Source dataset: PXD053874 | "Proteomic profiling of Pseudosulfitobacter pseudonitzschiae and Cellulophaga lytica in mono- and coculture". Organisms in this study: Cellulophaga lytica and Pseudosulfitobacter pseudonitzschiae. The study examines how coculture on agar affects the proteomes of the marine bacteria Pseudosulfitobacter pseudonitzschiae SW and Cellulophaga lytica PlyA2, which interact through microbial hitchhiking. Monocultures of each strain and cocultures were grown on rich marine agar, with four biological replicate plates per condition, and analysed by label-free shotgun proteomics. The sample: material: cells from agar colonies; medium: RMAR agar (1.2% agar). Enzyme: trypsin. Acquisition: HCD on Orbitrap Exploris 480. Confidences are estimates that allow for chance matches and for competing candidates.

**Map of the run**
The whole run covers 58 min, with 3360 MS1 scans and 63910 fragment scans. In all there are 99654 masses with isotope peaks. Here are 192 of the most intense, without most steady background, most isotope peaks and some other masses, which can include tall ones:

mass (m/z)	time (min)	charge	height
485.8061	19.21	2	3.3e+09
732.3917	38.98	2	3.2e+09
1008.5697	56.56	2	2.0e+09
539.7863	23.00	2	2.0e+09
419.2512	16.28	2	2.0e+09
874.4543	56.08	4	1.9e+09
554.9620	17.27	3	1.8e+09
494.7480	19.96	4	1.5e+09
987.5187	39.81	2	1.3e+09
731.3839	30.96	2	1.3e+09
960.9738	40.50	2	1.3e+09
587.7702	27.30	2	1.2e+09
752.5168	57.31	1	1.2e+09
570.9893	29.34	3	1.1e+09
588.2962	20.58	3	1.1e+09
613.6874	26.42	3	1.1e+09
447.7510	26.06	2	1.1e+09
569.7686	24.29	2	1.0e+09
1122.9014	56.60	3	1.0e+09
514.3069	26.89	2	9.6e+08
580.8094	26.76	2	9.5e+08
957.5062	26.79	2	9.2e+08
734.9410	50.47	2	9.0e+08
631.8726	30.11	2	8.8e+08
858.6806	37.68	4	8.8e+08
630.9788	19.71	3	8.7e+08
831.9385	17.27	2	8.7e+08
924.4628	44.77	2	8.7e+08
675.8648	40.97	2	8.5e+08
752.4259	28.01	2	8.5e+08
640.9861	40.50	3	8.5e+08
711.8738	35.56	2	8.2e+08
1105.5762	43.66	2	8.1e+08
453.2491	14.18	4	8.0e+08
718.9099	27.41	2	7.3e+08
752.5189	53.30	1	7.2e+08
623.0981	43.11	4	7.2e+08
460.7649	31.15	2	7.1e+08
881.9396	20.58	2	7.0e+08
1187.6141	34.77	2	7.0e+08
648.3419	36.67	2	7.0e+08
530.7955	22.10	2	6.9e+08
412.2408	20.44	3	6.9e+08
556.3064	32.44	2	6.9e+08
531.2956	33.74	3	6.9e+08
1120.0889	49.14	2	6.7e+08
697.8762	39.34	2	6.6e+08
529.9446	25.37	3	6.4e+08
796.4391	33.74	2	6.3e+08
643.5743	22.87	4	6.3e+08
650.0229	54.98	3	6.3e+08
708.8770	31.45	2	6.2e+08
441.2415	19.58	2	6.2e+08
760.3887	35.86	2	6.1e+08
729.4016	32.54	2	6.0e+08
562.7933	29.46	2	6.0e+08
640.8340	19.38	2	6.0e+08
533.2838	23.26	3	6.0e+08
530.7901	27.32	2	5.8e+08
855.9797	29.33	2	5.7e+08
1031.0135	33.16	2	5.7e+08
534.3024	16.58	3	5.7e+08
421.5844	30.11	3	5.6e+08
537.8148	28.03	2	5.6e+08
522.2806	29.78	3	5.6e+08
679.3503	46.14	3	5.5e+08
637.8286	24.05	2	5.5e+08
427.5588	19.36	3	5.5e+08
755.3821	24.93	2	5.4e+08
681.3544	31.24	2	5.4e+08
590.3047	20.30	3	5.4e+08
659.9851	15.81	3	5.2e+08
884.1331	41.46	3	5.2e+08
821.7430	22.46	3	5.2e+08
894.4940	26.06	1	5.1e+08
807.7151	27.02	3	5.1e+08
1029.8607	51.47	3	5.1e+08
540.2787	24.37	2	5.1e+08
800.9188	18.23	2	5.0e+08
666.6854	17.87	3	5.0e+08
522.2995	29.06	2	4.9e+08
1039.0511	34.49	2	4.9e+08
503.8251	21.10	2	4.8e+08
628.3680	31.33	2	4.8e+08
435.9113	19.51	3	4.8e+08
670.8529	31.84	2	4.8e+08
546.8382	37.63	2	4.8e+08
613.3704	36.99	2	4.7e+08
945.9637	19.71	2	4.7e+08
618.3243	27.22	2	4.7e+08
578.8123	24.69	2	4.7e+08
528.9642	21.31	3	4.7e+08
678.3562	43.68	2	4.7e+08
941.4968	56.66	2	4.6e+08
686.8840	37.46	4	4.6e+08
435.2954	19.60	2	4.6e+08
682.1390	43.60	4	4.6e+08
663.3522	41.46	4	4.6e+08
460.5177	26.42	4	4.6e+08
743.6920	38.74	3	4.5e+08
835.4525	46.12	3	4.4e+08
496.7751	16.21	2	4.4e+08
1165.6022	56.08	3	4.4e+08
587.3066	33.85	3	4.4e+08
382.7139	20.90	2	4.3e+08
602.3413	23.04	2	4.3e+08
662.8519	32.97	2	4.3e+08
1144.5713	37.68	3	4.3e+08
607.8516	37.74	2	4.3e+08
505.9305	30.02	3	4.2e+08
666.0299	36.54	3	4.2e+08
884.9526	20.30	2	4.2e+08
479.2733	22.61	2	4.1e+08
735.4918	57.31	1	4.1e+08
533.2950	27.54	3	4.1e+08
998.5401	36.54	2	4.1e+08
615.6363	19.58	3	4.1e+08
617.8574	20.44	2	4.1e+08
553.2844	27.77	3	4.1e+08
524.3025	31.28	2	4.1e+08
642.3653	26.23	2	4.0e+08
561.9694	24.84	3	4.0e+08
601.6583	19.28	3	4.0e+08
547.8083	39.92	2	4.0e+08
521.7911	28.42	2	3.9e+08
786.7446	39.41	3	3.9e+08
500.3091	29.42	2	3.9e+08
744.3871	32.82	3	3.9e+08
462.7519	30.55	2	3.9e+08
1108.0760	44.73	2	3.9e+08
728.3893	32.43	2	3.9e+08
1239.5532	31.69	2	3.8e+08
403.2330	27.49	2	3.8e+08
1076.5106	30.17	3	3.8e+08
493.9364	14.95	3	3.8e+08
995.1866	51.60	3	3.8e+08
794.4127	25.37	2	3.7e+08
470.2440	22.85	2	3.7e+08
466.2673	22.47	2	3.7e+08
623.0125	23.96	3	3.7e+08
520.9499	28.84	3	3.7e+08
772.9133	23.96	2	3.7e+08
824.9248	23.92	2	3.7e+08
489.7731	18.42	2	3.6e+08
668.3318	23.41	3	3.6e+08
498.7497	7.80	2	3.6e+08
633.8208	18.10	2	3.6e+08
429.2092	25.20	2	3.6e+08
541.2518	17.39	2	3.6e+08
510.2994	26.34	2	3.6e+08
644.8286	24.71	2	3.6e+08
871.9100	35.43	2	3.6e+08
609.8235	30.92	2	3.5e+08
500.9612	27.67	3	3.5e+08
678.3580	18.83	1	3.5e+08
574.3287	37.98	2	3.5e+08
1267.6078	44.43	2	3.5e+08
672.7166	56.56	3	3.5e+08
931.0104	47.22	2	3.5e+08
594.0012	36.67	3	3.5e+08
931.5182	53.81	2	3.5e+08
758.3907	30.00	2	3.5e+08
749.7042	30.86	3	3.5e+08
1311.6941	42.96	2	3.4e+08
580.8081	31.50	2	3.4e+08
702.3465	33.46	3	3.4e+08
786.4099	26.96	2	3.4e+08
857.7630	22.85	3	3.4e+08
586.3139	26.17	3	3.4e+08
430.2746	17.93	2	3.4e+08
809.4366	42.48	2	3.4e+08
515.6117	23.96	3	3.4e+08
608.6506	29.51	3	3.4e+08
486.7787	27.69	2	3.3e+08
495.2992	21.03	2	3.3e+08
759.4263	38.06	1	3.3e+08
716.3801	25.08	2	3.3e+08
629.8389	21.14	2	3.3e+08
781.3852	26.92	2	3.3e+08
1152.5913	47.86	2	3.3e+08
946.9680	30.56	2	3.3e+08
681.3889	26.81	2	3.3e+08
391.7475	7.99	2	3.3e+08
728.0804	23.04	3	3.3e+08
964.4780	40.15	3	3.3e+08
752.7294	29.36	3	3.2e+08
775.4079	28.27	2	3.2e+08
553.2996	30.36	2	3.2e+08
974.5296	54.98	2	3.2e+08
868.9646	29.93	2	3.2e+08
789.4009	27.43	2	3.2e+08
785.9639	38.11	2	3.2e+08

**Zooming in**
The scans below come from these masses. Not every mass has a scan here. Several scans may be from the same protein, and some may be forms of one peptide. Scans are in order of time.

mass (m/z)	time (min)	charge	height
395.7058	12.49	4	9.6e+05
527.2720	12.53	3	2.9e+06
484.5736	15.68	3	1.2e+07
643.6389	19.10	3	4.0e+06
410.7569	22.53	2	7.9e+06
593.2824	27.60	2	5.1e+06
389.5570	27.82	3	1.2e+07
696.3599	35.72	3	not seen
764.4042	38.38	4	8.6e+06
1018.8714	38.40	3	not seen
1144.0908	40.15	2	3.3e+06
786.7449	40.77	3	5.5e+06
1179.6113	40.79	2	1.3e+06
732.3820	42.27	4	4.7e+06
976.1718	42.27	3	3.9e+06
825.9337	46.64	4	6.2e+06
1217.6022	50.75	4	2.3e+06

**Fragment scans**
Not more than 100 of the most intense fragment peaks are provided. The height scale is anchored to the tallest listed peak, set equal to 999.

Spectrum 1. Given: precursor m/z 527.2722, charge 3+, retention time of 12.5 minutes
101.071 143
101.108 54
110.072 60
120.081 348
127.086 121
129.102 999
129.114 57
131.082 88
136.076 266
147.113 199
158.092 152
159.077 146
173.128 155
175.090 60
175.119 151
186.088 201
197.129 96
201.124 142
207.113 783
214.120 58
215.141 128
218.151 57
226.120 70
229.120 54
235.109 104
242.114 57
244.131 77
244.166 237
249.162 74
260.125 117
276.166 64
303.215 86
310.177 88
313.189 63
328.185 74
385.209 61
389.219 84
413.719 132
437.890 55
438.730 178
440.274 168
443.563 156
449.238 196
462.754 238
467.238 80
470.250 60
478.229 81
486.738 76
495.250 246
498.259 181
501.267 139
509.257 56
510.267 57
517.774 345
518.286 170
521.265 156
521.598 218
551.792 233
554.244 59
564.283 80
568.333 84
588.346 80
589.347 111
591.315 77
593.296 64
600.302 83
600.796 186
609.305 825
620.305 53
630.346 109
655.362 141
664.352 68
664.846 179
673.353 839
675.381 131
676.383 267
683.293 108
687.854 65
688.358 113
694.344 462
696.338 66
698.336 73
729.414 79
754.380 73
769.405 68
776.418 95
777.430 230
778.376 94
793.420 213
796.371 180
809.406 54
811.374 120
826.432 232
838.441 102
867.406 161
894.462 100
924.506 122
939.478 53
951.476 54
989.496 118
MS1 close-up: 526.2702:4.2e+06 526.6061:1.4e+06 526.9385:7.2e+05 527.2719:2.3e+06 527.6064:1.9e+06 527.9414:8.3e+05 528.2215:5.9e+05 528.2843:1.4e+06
Proposed sequence: SFKDLYGNSQHRK
Confidence: 99%
Alternative assignments: none found
Protein: Co-chaperone DjlA N-terminal domain-containing protein (Celly_1748, F0RBF0)
Labelled peaks: y1-H2O (129.10); y11++ (673.35); y10++ (609.31); a2 (207.11); imm. F (120.08); imm. Y (136.08); y8++ (495.25); y9++ (551.79); y7 (826.43); parent-NH3+++ (521.60); y1 (147.11); y11+++ (449.24); y10-NH3++ (600.80); y12+++ (498.26); y11-NH3++ (664.85); y3 (440.27); parent-H2O+++ (521.27); imm. Q (101.07); int DL-CO (201.12); y5 (655.36); y7++ (413.72); y8 (989.50); b2 (235.11); y2 (303.22); y4 (568.33); y10-H2O++ (600.30); b4 (478.23); int KD (244.13); b5 (591.32); y8-NH3++ (486.74); y5++ (328.19); b6 (754.38); y6 (769.41); y11-H2O++ (664.35); y6++ (385.21); imm. H (110.07); imm. R (129.11); int SQHR (509.26); imm. K (101.11); int DL (229.12); y7-NH3 (809.41)

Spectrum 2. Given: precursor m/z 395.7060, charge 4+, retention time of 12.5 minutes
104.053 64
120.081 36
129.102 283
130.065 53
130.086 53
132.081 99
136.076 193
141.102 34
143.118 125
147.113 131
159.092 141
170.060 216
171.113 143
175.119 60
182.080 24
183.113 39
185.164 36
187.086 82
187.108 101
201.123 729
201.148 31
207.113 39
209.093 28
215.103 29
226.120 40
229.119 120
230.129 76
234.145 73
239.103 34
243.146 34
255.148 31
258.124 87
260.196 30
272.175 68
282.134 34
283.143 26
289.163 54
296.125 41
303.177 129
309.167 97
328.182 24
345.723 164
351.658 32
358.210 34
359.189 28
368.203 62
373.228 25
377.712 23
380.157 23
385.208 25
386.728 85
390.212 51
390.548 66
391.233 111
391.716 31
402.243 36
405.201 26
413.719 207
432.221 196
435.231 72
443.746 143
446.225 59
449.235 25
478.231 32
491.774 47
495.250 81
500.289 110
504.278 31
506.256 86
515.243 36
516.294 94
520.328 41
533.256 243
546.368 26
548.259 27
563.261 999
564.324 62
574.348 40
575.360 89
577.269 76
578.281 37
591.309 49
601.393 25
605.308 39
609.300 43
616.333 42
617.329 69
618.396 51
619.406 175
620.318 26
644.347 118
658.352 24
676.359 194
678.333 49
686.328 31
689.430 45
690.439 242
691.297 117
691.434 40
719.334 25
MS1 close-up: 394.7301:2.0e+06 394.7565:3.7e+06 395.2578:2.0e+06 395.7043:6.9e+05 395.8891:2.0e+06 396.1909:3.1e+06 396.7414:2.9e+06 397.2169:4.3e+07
Same neutral mass as scan 1, in a different charge state and at about the same time. The peaks in common include scan 1's b5, y1, y5++, y6++, y7++, y8++, y10++ and y11+++.
Proposed sequence: SFKDLYGNSQHRK
Confidence: 90%
Alternative assignments: none found
Protein: Co-chaperone DjlA N-terminal domain-containing protein (Celly_1748, F0RBF0)
Labelled peaks: y1-H2O (129.10); y7++ (413.72); imm. Y (136.08); y1 (147.11); y8++ (495.25); y9+++ (368.20); y1-NH3 (130.09); b5 (591.31); y10++ (609.30); a2 (207.11); imm. F (120.08); b4 (478.23); y7-NH3++ (405.20); y11+++ (449.24); y6++ (385.21); y5++ (328.18)

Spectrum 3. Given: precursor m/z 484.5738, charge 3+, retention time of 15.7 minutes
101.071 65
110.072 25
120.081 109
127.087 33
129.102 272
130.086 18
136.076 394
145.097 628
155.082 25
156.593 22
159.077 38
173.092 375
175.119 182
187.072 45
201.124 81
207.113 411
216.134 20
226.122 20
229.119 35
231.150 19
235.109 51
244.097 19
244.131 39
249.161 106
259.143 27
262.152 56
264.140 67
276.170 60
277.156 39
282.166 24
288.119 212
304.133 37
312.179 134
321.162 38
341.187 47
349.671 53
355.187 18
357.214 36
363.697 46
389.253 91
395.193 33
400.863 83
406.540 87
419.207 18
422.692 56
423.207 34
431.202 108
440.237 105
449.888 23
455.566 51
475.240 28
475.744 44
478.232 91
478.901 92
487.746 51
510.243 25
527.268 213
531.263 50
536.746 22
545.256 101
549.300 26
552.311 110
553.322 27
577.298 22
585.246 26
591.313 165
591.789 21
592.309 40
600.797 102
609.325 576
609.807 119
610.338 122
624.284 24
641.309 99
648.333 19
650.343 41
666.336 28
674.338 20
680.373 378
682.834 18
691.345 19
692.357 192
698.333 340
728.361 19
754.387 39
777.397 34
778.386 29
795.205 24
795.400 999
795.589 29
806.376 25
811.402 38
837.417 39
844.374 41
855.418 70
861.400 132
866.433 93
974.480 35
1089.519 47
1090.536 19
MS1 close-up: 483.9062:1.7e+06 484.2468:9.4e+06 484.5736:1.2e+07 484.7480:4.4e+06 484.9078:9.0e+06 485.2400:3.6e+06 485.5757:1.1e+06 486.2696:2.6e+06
Against scan 1, this peptide measures about 128.10 Da lighter. Recurring here: scan 1's b2, b4, b5 and b6. Shifted by that mass, divided by the ion's charge: scan 1's y2 to 175.12 (y1 here), y3 to 312.18 (y2 here), y4 to 440.24 (y3 here), y5 to 527.27 (y4 here), y5++ to 264.14 (y4++ here).
Proposed sequence: SFKDLYGNSQHR
Confidence: 99%
Alternative assignments: none found
Protein: Co-chaperone DjlA N-terminal domain-containing protein (Celly_1748, F0RBF0)
Labelled peaks: a2 (207.11); imm. Y (136.08); y6 (698.33); y4 (527.27); y1 (175.12); b5 (591.31); y2 (312.18); y7 (861.40); imm. F (120.08); y7++ (431.20); y3 (440.24); y10-NH3++ (600.80); y9++ (545.26); y5 (641.31); parent-NH3+++ (478.90); b4 (478.23); y10+++ (406.54); y4++ (264.14); imm. Q (101.07); y7-NH3++ (422.69); y6++ (349.67); b2 (235.11); y8++ (487.75); y11+++ (455.57); y9 (1089.52); y7-NH3 (844.37); b6 (754.39); y5++ (321.16); b7 (811.40); int KDL (357.21); y8 (974.48); y3-NH3 (423.21); y4-NH3 (510.24); imm. H (110.07); y5-NH3 (624.28); y2++ (156.59); y9-NH3++ (536.75); y11-NH3++ (674.34); y11++ (682.83)
Further peaks fit a co-eluting peptide: TADAGYLTR [z=2] - b2 (173.09); y2 (276.17); b3 (288.12); y3 (389.25); y4 (552.31); y6 (680.37); y7 (795.40)

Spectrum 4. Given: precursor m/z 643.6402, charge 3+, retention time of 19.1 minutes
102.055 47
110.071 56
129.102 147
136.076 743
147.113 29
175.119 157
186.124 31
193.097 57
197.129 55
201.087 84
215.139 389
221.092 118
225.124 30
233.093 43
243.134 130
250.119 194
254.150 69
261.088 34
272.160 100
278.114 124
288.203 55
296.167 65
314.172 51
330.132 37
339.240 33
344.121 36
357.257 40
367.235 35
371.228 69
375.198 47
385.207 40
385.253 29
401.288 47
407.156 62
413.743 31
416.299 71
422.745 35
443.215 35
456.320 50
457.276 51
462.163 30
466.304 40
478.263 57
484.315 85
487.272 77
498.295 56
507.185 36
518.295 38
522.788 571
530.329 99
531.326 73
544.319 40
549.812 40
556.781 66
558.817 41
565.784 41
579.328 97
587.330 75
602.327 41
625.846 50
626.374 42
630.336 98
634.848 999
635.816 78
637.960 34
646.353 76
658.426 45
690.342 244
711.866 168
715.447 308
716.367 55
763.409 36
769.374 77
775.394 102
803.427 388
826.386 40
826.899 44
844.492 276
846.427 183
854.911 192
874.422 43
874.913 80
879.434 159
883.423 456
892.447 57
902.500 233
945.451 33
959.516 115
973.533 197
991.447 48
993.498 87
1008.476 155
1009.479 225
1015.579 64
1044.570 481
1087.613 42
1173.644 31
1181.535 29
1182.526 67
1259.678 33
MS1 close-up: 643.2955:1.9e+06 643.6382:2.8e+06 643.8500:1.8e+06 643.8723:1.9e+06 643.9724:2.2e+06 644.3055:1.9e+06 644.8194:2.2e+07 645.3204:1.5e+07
Proposed sequence: no confident match
Seems to contain ions of: EIAEEGKEILR [z=2] - y1 (175.12); b2 (243.13); y2 (288.20); b3 (314.17); y3 (401.29); b4 (443.22); y4 (530.33); y5 (658.43); y6 (715.45); y7 (844.49); y8 (973.53); y9 (1044.57)

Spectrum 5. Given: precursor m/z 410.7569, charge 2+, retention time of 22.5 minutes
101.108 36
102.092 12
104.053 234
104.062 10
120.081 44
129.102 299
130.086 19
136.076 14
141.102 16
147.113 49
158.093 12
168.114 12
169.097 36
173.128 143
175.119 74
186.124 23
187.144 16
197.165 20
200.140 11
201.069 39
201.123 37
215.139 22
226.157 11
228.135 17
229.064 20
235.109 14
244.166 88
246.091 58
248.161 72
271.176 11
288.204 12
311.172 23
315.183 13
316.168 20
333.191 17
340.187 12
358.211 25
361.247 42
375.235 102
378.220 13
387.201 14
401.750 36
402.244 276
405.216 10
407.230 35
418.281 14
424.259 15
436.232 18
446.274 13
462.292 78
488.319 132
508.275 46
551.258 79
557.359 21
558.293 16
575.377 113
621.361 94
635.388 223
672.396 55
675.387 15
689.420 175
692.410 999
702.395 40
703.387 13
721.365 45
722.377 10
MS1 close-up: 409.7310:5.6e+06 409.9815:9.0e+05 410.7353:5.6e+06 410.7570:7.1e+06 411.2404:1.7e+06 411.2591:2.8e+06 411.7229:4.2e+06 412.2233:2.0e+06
Proposed sequence: KGFLSIR
Confidence: 99%
Alternative assignments: none found
Protein: Siderophore (Surfactin) biosynthesis regulatory protein (Celly_1013, F0RE80)
Labelled peaks: y6 (692.41); parent-NH3++ (402.24); y5 (635.39); int LS-CO (173.13); y4 (488.32); y3 (375.24); y1 (175.12); imm. F (120.08); int LS (201.12); a1 (101.11); b2-NH3 (169.10); parent-H2O++ (401.75); y3-NH3 (358.21); b2 (186.12); b3-NH3 (316.17); b3 (333.19); y6-NH3 (675.39); a4 (418.28); b4 (446.27); b3-H2O (315.18); b2-H2O (168.11); y1-NH3 (158.09); y2 (288.20); y2-NH3 (271.18); int GFLS (405.22)

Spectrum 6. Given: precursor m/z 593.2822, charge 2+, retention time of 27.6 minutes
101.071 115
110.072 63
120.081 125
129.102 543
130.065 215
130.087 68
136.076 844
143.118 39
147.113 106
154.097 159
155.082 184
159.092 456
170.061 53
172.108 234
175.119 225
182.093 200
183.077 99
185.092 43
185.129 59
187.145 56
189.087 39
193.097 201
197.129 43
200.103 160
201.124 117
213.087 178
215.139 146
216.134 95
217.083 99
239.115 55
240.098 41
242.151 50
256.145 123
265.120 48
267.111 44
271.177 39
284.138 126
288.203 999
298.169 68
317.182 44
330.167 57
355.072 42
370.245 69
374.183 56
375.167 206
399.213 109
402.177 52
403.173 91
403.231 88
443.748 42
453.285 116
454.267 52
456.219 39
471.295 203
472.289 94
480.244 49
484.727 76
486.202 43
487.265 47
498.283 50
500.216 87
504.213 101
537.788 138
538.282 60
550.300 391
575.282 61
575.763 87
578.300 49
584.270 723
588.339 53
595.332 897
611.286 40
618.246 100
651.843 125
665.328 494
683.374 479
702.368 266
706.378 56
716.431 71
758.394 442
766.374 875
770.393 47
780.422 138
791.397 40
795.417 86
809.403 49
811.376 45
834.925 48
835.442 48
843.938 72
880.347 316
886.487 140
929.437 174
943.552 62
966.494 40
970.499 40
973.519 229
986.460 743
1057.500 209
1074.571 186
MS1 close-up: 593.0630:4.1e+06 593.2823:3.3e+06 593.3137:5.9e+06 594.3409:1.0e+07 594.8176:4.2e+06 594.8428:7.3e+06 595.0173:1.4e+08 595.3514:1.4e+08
Proposed sequence: QAGYTDFDLR
Confidence: 99%
Alternative assignments: none found
Protein: Siderophore (Surfactin) biosynthesis regulatory protein (Celly_1013, F0RE80)
Labelled peaks: y2 (288.20); y6 (766.37); imm. Y (136.08); y8 (986.46); y5 (665.33); y4 (550.30); b8-H2O (880.35); a2 (172.11); y1 (175.12); y9 (1057.50); b2-H2O (182.09); y7 (929.44); b2 (200.10); imm. F (120.08); a1 (101.07); b5-NH3 (504.21); int TD (217.08); b2-NH3 (183.08); y3 (403.23); y8-H2O++ (484.73); b3-H2O (239.12); b4-H2O (402.18); int YT (265.12); b3-NH3 (240.10); y2-NH3 (271.18); y7-H2O++ (456.22); int TD-CO (189.09)

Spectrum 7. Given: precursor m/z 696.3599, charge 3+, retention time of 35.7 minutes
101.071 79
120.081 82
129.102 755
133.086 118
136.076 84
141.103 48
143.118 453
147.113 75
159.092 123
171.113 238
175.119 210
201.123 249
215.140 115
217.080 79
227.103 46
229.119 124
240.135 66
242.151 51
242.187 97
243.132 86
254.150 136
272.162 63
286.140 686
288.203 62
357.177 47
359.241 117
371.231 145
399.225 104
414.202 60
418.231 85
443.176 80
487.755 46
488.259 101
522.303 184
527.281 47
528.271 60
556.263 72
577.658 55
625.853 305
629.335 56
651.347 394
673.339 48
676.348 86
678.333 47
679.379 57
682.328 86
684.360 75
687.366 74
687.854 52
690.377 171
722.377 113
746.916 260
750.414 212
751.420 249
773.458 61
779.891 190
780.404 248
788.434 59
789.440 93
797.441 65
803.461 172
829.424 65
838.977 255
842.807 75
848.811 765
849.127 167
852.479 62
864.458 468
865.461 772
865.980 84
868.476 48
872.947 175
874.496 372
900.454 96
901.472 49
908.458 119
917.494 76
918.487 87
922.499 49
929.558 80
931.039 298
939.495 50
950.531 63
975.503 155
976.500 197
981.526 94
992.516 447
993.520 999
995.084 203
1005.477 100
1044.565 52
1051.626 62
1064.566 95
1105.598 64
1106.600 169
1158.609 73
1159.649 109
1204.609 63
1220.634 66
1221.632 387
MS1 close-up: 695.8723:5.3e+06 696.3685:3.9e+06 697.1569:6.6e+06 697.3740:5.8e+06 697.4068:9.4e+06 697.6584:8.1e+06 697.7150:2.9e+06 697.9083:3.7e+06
Proposed sequence: ASLASVDGEVNDAEKVVLDR
Confidence: 90%
Alternative assignments: none found
Protein: Co-chaperone DjlA N-terminal domain-containing protein (Celly_1748, F0RBF0)
Labelled peaks: y1 (175.12); y14++ (779.89); y16++ (872.95); b3-H2O (254.15); y17++ (908.46); y13++ (722.38); y8 (929.56); y10 (1158.61); y15++ (829.42); b3 (272.16); y11++ (629.34); y9 (1044.57)

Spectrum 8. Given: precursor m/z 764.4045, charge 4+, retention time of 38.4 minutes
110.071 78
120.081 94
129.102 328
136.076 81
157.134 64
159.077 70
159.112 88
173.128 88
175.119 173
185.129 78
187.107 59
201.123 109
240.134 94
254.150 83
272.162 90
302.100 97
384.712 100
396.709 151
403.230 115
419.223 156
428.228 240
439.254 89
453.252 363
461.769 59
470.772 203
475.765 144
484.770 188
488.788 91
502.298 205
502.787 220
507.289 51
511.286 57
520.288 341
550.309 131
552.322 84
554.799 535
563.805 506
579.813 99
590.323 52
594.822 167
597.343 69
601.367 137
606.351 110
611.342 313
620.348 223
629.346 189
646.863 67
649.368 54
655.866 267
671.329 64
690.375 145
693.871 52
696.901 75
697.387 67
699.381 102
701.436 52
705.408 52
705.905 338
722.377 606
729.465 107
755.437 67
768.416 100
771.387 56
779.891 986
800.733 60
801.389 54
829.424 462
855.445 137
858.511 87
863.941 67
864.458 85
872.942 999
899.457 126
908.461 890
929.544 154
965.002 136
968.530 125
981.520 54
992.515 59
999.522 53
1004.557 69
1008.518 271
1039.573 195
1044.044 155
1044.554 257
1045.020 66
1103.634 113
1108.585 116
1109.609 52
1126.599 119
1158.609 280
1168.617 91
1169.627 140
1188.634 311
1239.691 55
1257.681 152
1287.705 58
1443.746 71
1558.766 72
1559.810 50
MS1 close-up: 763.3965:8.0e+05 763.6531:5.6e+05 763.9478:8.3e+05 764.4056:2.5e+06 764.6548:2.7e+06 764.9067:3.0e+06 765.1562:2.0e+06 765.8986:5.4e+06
Against scan 7, this peptide measures about 967.53 Da heavier. The peaks in common include scan 7's y8, y10, y11++, y13++, y14++, y15++, y16++ and y17++. Shifted by that mass: that scan's b3 to 1239.69 (b12 here).
Proposed sequence: KNVAHFASIASLASVDGEVNDAEKVVLDR
Confidence: 99%
Alternative assignments: none found
Protein: Co-chaperone DjlA N-terminal domain-containing protein (Celly_1748, F0RBF0)
Labelled peaks: y16++ (872.94); y14++ (779.89); y17++ (908.46); y13++ (722.38); b11-H2O++ (554.80); b11++ (563.81); y15++ (829.42); b10++ (520.29); b12-H2O++ (611.34); y10 (1158.61); y19++ (1008.52); b13++ (655.87); y20++ M+1 (1044.55); b8++ (428.23); b12++ (620.35); y4 (502.30); b10 (1039.57); y11++ (629.35); b9++ (484.77); y1 (175.12); b8-H2O++ (419.22); y20++ (1044.04); y8 (929.54); y11 (1257.68); b14-H2O++ (690.38); b9-H2O++ (475.77); y5 (601.37); b8 (855.45); y18++ (965.00); b5 (550.31); b18++ (899.46); b9 (968.53); b11 (1126.60); b11-H2O (1108.59); y3 (403.23); int SI (201.12); y6 (729.47); b14++ (699.38); b7++ (384.71); b7 (768.42); y10++ (579.81); int DGE (302.10); imm. F (120.08); int ASI (272.16); int SV-CO (159.11); int SI-CO (173.13); y7 (858.51); int ASI-H2O (254.15); imm. H (110.07); int IA (185.13); y14 (1558.77); y13 (1443.75); int AS (159.08); b6 (697.39); y16-H2O++ (863.94); b13-H2O++ (646.86); int IA-CO (157.13); int SV (187.11); b10-H2O++ (511.29); b12 (1239.69); y19-H2O++ (999.52); y12++ (693.87)
Further peaks fit a co-eluting peptide: DRVGHINLVVPVAHIWYFR [z=3] - y4 (671.33); y7 (992.52); b10 (1103.63); y9 (1188.63); y10 (1287.71)

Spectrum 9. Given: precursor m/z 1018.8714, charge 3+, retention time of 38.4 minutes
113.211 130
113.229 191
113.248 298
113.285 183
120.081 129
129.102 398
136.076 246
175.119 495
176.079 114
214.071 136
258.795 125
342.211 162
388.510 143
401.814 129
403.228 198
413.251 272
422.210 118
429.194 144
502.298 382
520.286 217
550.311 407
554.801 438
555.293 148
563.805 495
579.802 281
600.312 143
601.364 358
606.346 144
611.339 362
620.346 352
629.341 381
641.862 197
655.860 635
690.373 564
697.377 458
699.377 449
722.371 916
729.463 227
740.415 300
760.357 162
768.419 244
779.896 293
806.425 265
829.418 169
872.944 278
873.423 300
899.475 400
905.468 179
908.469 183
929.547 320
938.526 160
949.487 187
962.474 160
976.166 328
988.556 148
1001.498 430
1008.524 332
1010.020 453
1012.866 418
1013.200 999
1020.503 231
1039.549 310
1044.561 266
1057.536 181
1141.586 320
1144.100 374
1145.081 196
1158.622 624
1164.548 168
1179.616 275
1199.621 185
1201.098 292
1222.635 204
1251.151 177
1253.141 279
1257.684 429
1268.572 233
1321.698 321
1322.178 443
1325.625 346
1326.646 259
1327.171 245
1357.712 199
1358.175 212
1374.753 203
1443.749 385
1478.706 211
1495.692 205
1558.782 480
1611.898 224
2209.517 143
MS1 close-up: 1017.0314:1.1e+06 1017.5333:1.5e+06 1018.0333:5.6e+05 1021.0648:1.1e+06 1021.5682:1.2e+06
Same neutral mass as scan 8, in a different charge state and at about the same time. Recurring here: scan 8's y13, y13++, y14, y14++, y15++, y16++, y17++ and y19++.
Proposed sequence: KNVAHFASIASLASVDGEVNDAEKVVLDR
Confidence: 99%
Alternative assignments: none found
Protein: Co-chaperone DjlA N-terminal domain-containing protein (Celly_1748, F0RBF0)
Labelled peaks: parent-NH3+++ (1013.20); y13++ (722.37); b13++ (655.86); y10 (1158.62); b14-H2O++ (690.37); b11++ (563.81); y1 (175.12); y14 (1558.78); b6 (697.38); b14++ (699.38); b11-H2O++ (554.80); y11 (1257.68); parent-H2O+++ (1012.87); b5 (550.31); b18++ (899.48); y13 (1443.75); y4 (502.30); y11++ (629.34); y22++ (1144.10); b12-H2O++ (611.34); y5 (601.36); b12++ (620.35); y19++ (1008.52); y28+++ (976.17); y25++ (1321.70); y8 (929.55); y10-NH3 (1141.59); b10 (1039.55); b15-NH3++ (740.42); y14++ (779.90); y10++ (579.80); y24++ (1253.14); y16++ (872.94); y23++ (1179.62); b4 (413.25); y9 (1044.56); b16++ (806.43); b7 (768.42); y6 (729.46); b10++ (520.29); b12-NH3 (1222.64); y3 (403.23); y17++ (908.47); y15++ (829.42); b3 (342.21); b11-NH3++ (555.29); imm. F (120.08)

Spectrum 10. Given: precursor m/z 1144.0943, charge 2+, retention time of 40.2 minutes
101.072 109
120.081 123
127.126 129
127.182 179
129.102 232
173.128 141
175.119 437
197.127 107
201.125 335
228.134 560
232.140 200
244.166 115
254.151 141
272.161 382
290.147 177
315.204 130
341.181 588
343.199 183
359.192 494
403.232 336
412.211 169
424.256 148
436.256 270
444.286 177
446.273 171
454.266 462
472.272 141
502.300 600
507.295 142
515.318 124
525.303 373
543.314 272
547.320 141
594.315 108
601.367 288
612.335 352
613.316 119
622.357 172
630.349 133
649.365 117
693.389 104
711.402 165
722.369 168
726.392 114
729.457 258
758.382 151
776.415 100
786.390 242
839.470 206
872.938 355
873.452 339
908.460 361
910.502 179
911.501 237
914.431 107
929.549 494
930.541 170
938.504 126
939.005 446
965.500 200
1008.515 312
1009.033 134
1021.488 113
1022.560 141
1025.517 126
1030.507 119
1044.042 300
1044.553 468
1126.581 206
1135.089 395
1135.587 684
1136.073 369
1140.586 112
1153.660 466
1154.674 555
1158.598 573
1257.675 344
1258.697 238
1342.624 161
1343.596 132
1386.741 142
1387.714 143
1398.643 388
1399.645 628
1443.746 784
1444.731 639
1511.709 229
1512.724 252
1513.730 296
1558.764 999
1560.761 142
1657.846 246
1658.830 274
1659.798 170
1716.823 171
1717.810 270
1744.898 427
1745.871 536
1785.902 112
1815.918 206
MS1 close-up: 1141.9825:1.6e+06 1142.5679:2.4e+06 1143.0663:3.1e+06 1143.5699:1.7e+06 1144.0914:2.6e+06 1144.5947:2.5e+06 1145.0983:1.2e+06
Compared with scan 7, this peptide measures about 200.12 Da heavier. Recurring here: scan 7's y1, y8, y9, y10, y13++, y16++ and y17++. Moved by the same mass: that scan's b3 to 472.27 (b5 here).
Proposed sequence: SIASLASVDGEVNDAEKVVLDR
Confidence: 99%
Alternative assignments: none found
Protein: Co-chaperone DjlA N-terminal domain-containing protein (Celly_1748, F0RBF0)
Labelled peaks: y14 (1558.76); y13 (1443.75); parent-NH3++ (1135.59); y4 (502.30); b4-H2O (341.18); y10 (1158.60); b4 (359.19); y8 (929.55); y9 (1044.55); b5-H2O (454.27); y1 (175.12); y16 (1744.90); parent-H2O++ (1135.09); b3 (272.16); b6-H2O (525.30); y17++ (908.46); y16++ (872.94); b7-H2O (612.34); y11 (1257.68); y3 (403.23); b2 (201.13); y19++ (1008.52); y20++ (1044.04); y5 (601.37); b6 (543.31); y6 (729.46); y15 (1657.85); y17 (1815.92); int ASLA (343.20); y2 (290.15); a5 (444.29); y13++ (722.37); b8-H2O (711.40); y12 (1386.74); a2 (173.13); b5 (472.27); b3-H2O (254.15); b7 (630.35); a6 (515.32); b11 (1030.51); a3 (244.17); b18 (1785.90); y10-H2O (1140.59)

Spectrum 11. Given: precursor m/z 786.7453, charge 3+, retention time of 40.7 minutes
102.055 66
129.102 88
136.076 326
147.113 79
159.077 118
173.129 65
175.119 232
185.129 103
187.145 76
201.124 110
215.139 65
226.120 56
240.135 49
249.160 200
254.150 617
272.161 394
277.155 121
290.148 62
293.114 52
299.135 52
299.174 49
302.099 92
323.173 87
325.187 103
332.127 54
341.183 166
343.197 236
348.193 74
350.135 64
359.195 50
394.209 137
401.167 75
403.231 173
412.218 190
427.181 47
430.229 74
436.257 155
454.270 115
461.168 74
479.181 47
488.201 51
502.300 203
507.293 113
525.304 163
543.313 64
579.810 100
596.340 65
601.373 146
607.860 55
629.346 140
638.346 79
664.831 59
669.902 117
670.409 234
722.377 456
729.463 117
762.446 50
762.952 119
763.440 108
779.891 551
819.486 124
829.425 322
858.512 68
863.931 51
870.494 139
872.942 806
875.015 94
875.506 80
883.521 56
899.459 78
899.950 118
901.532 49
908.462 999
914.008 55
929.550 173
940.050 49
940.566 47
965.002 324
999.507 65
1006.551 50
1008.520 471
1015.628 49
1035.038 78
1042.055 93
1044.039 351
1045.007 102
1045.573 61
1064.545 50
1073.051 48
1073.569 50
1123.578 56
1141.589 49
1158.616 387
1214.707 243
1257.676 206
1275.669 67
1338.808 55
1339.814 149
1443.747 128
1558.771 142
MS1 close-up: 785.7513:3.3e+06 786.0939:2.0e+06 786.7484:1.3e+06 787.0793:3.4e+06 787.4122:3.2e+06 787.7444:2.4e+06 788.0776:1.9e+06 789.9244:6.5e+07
Relative to scan 10, this peptide measures about 71.04 Da heavier. Shared peaks include that scan's y11, y13, y13++, y14, y16++, y17++, y19++ and y20++. Moved by the same mass: that scan's b2 to 272.16 (b3 here), b3 to 343.20 (b4 here), b4 to 430.23 (b5 here), b5 to 543.31 (b6 here).
Proposed sequence: ASIASLASVDGEVNDAEKVVLDR
Confidence: 99%
Alternative assignments: none found
Protein: Co-chaperone DjlA N-terminal domain-containing protein (Celly_1748, F0RBF0)
Labelled peaks: y17++ (908.46); y16++ (872.94); b3-H2O (254.15); y14++ (779.89); y19++ (1008.52); y13++ (722.38); b3 (272.16); y10 (1158.62); y20++ (1044.04); y18++ (965.00); y15++ (829.43); b4 (343.20); y1 (175.12); y11 (1257.68); y4 (502.30); b5-H2O (412.22); y8 (929.55); y3 (403.23); b6-H2O (525.30); y5 (601.37); y14 (1558.77); y11++ (629.35); y13 (1443.75); y17-NH3++ (899.95); b2 (159.08); y6 (729.46); int SI (201.12); b4-H2O (325.19); int IA (185.13); y10++ (579.81); int DGE (302.10); y17-H2O++ (899.46); b21++ (1035.04); int VDGE (401.17); b5 (430.23); y7 (858.51); imm. E (102.06); int SI-CO (173.13); b7-H2O (596.34); y19-H2O++ (999.51); b6 (543.31); y2 (290.15); y16-H2O++ (863.93); int SIAS (359.20); y10-NH3 (1141.59)

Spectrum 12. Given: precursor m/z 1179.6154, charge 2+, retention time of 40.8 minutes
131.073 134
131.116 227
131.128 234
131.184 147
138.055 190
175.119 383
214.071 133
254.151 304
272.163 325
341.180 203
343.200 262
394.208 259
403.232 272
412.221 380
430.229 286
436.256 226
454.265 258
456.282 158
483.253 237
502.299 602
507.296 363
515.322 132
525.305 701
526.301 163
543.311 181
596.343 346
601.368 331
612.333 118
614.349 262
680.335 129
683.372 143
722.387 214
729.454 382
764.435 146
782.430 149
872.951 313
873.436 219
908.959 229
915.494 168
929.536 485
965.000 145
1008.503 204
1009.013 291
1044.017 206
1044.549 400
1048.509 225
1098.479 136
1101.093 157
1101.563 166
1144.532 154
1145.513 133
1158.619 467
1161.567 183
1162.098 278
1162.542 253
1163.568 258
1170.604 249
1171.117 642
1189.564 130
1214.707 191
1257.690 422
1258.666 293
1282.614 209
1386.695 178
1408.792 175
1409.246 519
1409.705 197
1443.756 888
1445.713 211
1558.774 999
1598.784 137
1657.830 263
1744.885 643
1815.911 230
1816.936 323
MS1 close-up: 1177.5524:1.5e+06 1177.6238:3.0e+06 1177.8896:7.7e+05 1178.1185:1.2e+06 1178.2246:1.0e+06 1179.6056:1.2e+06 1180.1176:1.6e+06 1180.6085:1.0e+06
The same neutral mass as scan 11, at another charge and at about the same time. Shared peaks include that scan's y11, y13, y13++, y14, y16++, y18++, y19++ and y20++.
Proposed sequence: ASIASLASVDGEVNDAEKVVLDR
Confidence: 99%
Alternative assignments: none found
Protein: Co-chaperone DjlA N-terminal domain-containing protein (Celly_1748, F0RBF0)
Labelled peaks: y14 (1558.77); y13 (1443.76); b6-H2O (525.31); y16 (1744.89); parent-NH3++ (1171.12); y4 (502.30); y8 (929.54); y10 (1158.62); y11 (1257.69); y9 (1044.55); y1 (175.12); y6 (729.45); b5-H2O (412.22); b7-H2O (596.34); y5 (601.37); b3 (272.16); y16++ (872.95); b3-H2O (254.15); y19++ M+1 (1009.01); b5 (430.23); y3 (403.23); y15 (1657.83); b4 (343.20); b7 (614.35); parent-H2O++ (1170.60); y17 (1815.91); y13++ (722.39); y20++ (1044.02); y19++ (1008.50); b6 (543.31); y12 (1386.70); b10 (915.49); b12 (1101.56); int EKVV (456.28); b9-H2O (782.43); y18++ (965.00); b8-H2O (683.37); a6 (515.32)

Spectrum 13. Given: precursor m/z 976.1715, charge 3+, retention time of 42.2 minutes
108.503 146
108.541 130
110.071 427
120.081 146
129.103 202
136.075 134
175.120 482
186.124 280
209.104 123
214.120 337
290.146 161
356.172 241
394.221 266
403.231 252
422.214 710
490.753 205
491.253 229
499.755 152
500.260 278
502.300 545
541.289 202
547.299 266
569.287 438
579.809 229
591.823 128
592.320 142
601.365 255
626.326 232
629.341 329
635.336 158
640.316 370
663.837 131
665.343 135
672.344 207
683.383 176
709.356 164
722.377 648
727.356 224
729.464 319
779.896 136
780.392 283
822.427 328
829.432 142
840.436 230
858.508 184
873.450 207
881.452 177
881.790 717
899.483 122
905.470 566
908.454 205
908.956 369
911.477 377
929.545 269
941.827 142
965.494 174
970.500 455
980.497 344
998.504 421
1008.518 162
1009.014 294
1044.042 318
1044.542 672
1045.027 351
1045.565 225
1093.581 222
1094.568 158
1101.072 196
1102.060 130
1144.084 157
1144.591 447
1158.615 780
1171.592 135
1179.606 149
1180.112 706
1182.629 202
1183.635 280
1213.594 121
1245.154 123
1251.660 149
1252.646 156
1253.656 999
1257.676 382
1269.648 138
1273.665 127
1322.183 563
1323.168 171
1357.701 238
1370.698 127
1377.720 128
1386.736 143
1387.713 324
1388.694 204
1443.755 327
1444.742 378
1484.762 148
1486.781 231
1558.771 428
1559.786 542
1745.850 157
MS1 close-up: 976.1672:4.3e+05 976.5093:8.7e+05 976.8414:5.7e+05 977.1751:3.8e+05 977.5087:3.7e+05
Against scan 8, this peptide measures about 128.10 Da lighter. Recurring here: scan 8's y13, y13++, y14, y14++, y15++, y17++, y19++ and y20++. Shifted by that mass: scan 8's b5 to 422.21 (b4 here), b6 to 569.29 (b5 here), b7 to 640.32 (b6 here), b8 to 727.36 (b7 here), b9 to 840.44 (b8 here).
Proposed sequence: NVAHFASIASLASVDGEVNDAEKVVLDR
Confidence: 99%
Alternative assignments: none found
Protein: Co-chaperone DjlA N-terminal domain-containing protein (Celly_1748, F0RBF0)
Labelled peaks: b25-H2O++ (1253.66); y10 (1158.62); b4 (422.21); y20++ M+1 (1044.54); y13++ (722.38); y4 (502.30); y14 M+1 (1559.79); y1 (175.12); parent-NH3+++ (970.50); b5 (569.29); y14 (1558.77); imm. H (110.07); b10 (998.50); y11 (1257.68); b9 (911.48); b6 (640.32); y17++ M+1 (908.96); b10-H2O (980.50); b2 (214.12); y11++ (629.34); b8-H2O (822.43); y13 (1443.76); y6 (729.46); y20++ (1044.04); y19++ M+1 (1009.01); a2 (186.12); b12 M+1 (1183.64); y8 (929.55); b11-H2O++ (547.30); a4 (394.22); y5 (601.37); y3 (403.23); int AHF (356.17); b13-H2O++ (626.33); b8 (840.44); b10-NH3++ (491.25); y10++ (579.81); b7 (727.36); b11-H2O (1093.58); b10-H2O++ (490.75); y17++ (908.45); b12 (1182.63); a5 (541.29); y7 (858.51); y25+++ (881.45); b7-H2O (709.36); y19++ (1008.52); y2 (290.15); b13++ (635.34); b11-NH3 (1094.57); y22++ (1144.08); b13-NH3 (1252.65); b10++ (499.76); y23++ (1179.61); b13-H2O (1251.66); imm. F (120.08); y12 (1386.74); y15++ (829.43); b12++ M+1 (592.32); b13 (1269.65); y14++ (779.90); b12++ (591.82); int AH (209.10)

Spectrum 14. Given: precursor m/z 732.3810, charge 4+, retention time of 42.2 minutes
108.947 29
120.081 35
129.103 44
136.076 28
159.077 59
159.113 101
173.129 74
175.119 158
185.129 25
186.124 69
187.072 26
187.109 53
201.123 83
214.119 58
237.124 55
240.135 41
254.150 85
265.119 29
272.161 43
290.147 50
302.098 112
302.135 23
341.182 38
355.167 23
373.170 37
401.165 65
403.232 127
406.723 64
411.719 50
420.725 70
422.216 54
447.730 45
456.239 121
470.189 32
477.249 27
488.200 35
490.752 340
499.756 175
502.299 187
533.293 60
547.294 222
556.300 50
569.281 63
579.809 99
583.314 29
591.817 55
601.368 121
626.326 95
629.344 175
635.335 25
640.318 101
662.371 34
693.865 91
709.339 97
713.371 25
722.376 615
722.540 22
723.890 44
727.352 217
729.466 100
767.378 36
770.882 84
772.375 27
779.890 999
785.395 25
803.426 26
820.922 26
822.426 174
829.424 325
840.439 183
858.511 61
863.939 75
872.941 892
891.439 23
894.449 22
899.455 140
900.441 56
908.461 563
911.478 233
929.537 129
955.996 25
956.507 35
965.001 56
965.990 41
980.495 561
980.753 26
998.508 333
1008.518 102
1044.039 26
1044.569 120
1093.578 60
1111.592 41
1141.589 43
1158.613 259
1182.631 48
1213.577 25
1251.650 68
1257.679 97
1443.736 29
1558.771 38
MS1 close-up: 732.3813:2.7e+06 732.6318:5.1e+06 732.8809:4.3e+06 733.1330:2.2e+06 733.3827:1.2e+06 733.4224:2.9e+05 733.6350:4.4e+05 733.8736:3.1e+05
Same neutral mass as scan 13, at another charge and at about the same time. The peaks in common include scan 13's y13, y13++, y14, y14++, y15++, y17++, y19++ and y20++.
Proposed sequence: NVAHFASIASLASVDGEVNDAEKVVLDR
Confidence: 99%
Alternative assignments: none found
Protein: Co-chaperone DjlA N-terminal domain-containing protein (Celly_1748, F0RBF0)
Labelled peaks: y14++ (779.89); y16++ (872.94); y13++ (722.38); y17++ (908.46); b10-H2O (980.50); b10-H2O++ (490.75); b10 (998.51); y15++ (829.42); y10 (1158.61); b9 (911.48); b11-H2O++ (547.29); b7 (727.35); y4 (502.30); b8 (840.44); b10++ (499.76); y11++ (629.34); b8-H2O (822.43); y1 (175.12); y17-H2O++ (899.46); y8 (929.54); y3 (403.23); y5 (601.37); b9++ (456.24); y9 (1044.57); int DGE (302.10); y19++ (1008.52); int SV-CO (159.11); b6 (640.32); y6 (729.47); y10++ (579.81); y11 (1257.68); b7-H2O (709.34); b13-H2O++ (626.33); y12++ (693.87); int ASI-H2O (254.15); int SI (201.12); y16-H2O++ (863.94); int SI-CO (173.13); b8++ (420.73); a2 (186.12); b13-H2O (1251.65); int VDGE (401.17); b5 (569.28); y7 (858.51); b11-H2O (1093.58); int AS (159.08); b2 (214.12); y18++ (965.00); b12++ (591.82); b4 (422.22); int SV (187.11); b11++ (556.30); y2 (290.15); b8-H2O++ (411.72); b12 (1182.63); b9-NH3++ (447.73); int ASI (272.16); y10-NH3 (1141.59); b11 (1111.59); y14 (1558.77); int ASVD (373.17); imm. F (120.08); y13 (1443.74); int GE (187.07); y20++ (1044.04); int IA (185.13); y13-H2O++ (713.37); b13++ (635.34); y18-H2O++ (956.00); int SVD (302.14); b9-NH3 (894.45)

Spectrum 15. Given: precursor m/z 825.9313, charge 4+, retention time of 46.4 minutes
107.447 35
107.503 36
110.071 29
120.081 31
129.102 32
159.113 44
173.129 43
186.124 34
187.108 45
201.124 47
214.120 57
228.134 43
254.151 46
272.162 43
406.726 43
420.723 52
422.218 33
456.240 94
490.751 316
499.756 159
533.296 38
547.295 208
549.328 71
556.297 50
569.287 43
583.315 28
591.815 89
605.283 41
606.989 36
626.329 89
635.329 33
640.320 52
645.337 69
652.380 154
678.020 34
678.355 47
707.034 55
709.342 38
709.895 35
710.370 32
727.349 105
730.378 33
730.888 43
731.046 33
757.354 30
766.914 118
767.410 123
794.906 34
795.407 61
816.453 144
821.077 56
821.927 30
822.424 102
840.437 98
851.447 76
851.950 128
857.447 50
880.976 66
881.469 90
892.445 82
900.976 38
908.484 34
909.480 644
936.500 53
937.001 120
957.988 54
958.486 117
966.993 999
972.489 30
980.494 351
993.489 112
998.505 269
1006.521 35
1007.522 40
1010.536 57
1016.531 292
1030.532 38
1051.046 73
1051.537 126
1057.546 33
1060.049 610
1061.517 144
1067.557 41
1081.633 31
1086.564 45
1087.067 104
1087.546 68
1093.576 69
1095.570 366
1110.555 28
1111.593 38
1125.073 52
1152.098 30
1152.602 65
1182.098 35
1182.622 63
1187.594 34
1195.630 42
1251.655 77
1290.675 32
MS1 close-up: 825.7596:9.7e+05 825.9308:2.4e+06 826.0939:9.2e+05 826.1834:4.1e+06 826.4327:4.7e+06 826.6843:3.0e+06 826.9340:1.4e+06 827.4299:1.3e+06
Compared with scan 14, the neutral mass is about 374.20 Da heavier. Recurring here: that scan's b9++, b10, b10++, b11, b11++, b12, b12++ and b13++. Moved by the same mass, divided by the ion's charge: that scan's y1 to 549.33 (y4 here), y10++ to 766.91 (y13++ here), y11++ to 816.45 (y14++ here), y12++ to 880.98 (y15++ here), y13++ to 909.48 (y16++ here).
Proposed sequence: NVAHFASIASLASVDGEVNDAEKVVLDRFAR
Confidence: 99%
Alternative assignments: none found
Protein: Co-chaperone DjlA N-terminal domain-containing protein (Celly_1748, F0RBF0)
Labelled peaks: y17++ (966.99); y16++ (909.48); y19++ (1060.05); y20++ (1095.57); b10-H2O (980.49); b10-H2O++ (490.75); y18++ (1016.53); b10 (998.51); b11-H2O++ (547.30); b10++ (499.76); y11++ (652.38); y14++ (816.45); y19-NH3++ (1051.54); y13++ M+1 (767.41); y13++ (766.91); y17-NH3++ (958.49); b7 (727.35); y20-NH3++ (1087.07); b8-H2O (822.42); b8 (840.44); b9++ (456.24); b12++ (591.82); b13-H2O++ (626.33); b13-H2O (1251.66); y19-H2O++ (1051.05); y4 (549.33); b11-H2O (1093.58); y15++ (880.98); y21++ M+1 (1152.60); b12 (1182.62); b2 (214.12); y19+++ (707.03); y17-H2O++ (957.99); b6 (640.32); b8++ (420.72); b11++ (556.30); int SI (201.12); y18+++ M+1 (678.36); int ASI-H2O (254.15); y20-H2O++ (1086.56); int SV (187.11); int SV-CO (159.11); int ASI (272.16); b5 (569.29); int SI-CO (173.13); y22++ (1195.63); y18-H2O++ (1007.52); b7-H2O (709.34); b11 (1111.59); y16-NH3++ (900.98); y12++ (709.90); a2 (186.12); y18+++ (678.02); b4 (422.22); b13++ (635.33); imm. F (120.08); y21++ (1152.10); imm. H (110.07)

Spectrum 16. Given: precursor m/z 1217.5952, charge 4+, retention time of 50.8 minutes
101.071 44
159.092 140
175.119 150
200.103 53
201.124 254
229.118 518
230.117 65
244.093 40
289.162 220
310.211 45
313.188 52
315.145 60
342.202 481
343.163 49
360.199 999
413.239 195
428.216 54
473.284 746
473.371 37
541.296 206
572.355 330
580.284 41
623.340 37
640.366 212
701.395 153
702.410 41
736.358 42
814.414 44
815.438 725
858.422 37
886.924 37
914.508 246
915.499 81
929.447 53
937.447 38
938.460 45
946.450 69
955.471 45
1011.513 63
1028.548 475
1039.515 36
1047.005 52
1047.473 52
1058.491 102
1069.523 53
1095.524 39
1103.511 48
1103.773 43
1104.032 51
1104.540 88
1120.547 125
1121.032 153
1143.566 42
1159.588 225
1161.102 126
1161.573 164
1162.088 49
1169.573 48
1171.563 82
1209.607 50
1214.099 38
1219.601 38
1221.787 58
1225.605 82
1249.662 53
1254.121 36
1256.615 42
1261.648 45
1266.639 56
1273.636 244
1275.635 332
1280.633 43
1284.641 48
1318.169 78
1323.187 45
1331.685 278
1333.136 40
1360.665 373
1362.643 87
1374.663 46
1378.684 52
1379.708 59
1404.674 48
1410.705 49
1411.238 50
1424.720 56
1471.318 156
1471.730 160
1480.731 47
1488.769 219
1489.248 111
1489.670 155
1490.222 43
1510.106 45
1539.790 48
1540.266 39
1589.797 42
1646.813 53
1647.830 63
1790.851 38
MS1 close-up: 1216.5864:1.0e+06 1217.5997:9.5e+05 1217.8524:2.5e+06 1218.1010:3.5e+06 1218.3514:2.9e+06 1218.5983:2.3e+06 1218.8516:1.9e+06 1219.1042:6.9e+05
Proposed sequence: none found

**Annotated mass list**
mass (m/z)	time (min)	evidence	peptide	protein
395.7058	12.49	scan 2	SFKDLYGNSQHRK	Co-chaperone DjlA N-terminal domain-containing protein (F0RBF0)
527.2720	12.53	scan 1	SFKDLYGNSQHRK	Co-chaperone DjlA N-terminal domain-containing protein (F0RBF0)
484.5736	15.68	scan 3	SFKDLYGNSQHR	Co-chaperone DjlA N-terminal domain-containing protein (F0RBF0)
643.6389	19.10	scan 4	not assigned	-
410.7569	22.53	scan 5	KGFLSIR	Siderophore (Surfactin) biosynthesis regulatory protein (F0RE80)
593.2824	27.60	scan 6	QAGYTDFDLR	Siderophore (Surfactin) biosynthesis regulatory protein (F0RE80)
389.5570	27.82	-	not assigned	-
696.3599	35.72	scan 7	ASLASVDGEVNDAEKVVLDR	Co-chaperone DjlA N-terminal domain-containing protein (F0RBF0)
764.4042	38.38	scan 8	KNVAHFASIASLASVDGEVNDAEKVVLDR	Co-chaperone DjlA N-terminal domain-containing protein (F0RBF0)
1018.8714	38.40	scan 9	KNVAHFASIASLASVDGEVNDAEKVVLDR	Co-chaperone DjlA N-terminal domain-containing protein (F0RBF0)
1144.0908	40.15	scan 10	SIASLASVDGEVNDAEKVVLDR	Co-chaperone DjlA N-terminal domain-containing protein (F0RBF0)
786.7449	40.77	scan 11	ASIASLASVDGEVNDAEKVVLDR	Co-chaperone DjlA N-terminal domain-containing protein (F0RBF0)
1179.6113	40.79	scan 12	ASIASLASVDGEVNDAEKVVLDR	Co-chaperone DjlA N-terminal domain-containing protein (F0RBF0)
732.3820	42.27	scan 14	NVAHFASIASLASVDGEVNDAEKVVLDR	Co-chaperone DjlA N-terminal domain-containing protein (F0RBF0)
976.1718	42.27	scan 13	NVAHFASIASLASVDGEVNDAEKVVLDR	Co-chaperone DjlA N-terminal domain-containing protein (F0RBF0)
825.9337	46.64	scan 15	NVAHFASIASLASVDGEVNDAEKVVLDRFAR	Co-chaperone DjlA N-terminal domain-containing protein (F0RBF0)
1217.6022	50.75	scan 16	not assigned	-

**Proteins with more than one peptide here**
- Scans 1, 2, 3, 7, 8, 9, 10, 11, 12, 13, 14 and 15: 8 peptides of Co-chaperone DjlA N-terminal domain-containing protein (Celly_1748, F0RBF0). These scans cover residues 2-45 of its 140 residues.
- Scans 5 and 6: 2 peptides of Siderophore (Surfactin) biosynthesis regulatory protein (Celly_1013, F0RE80). These scans cover residues 51-57 and 62-71 of its 211 residues.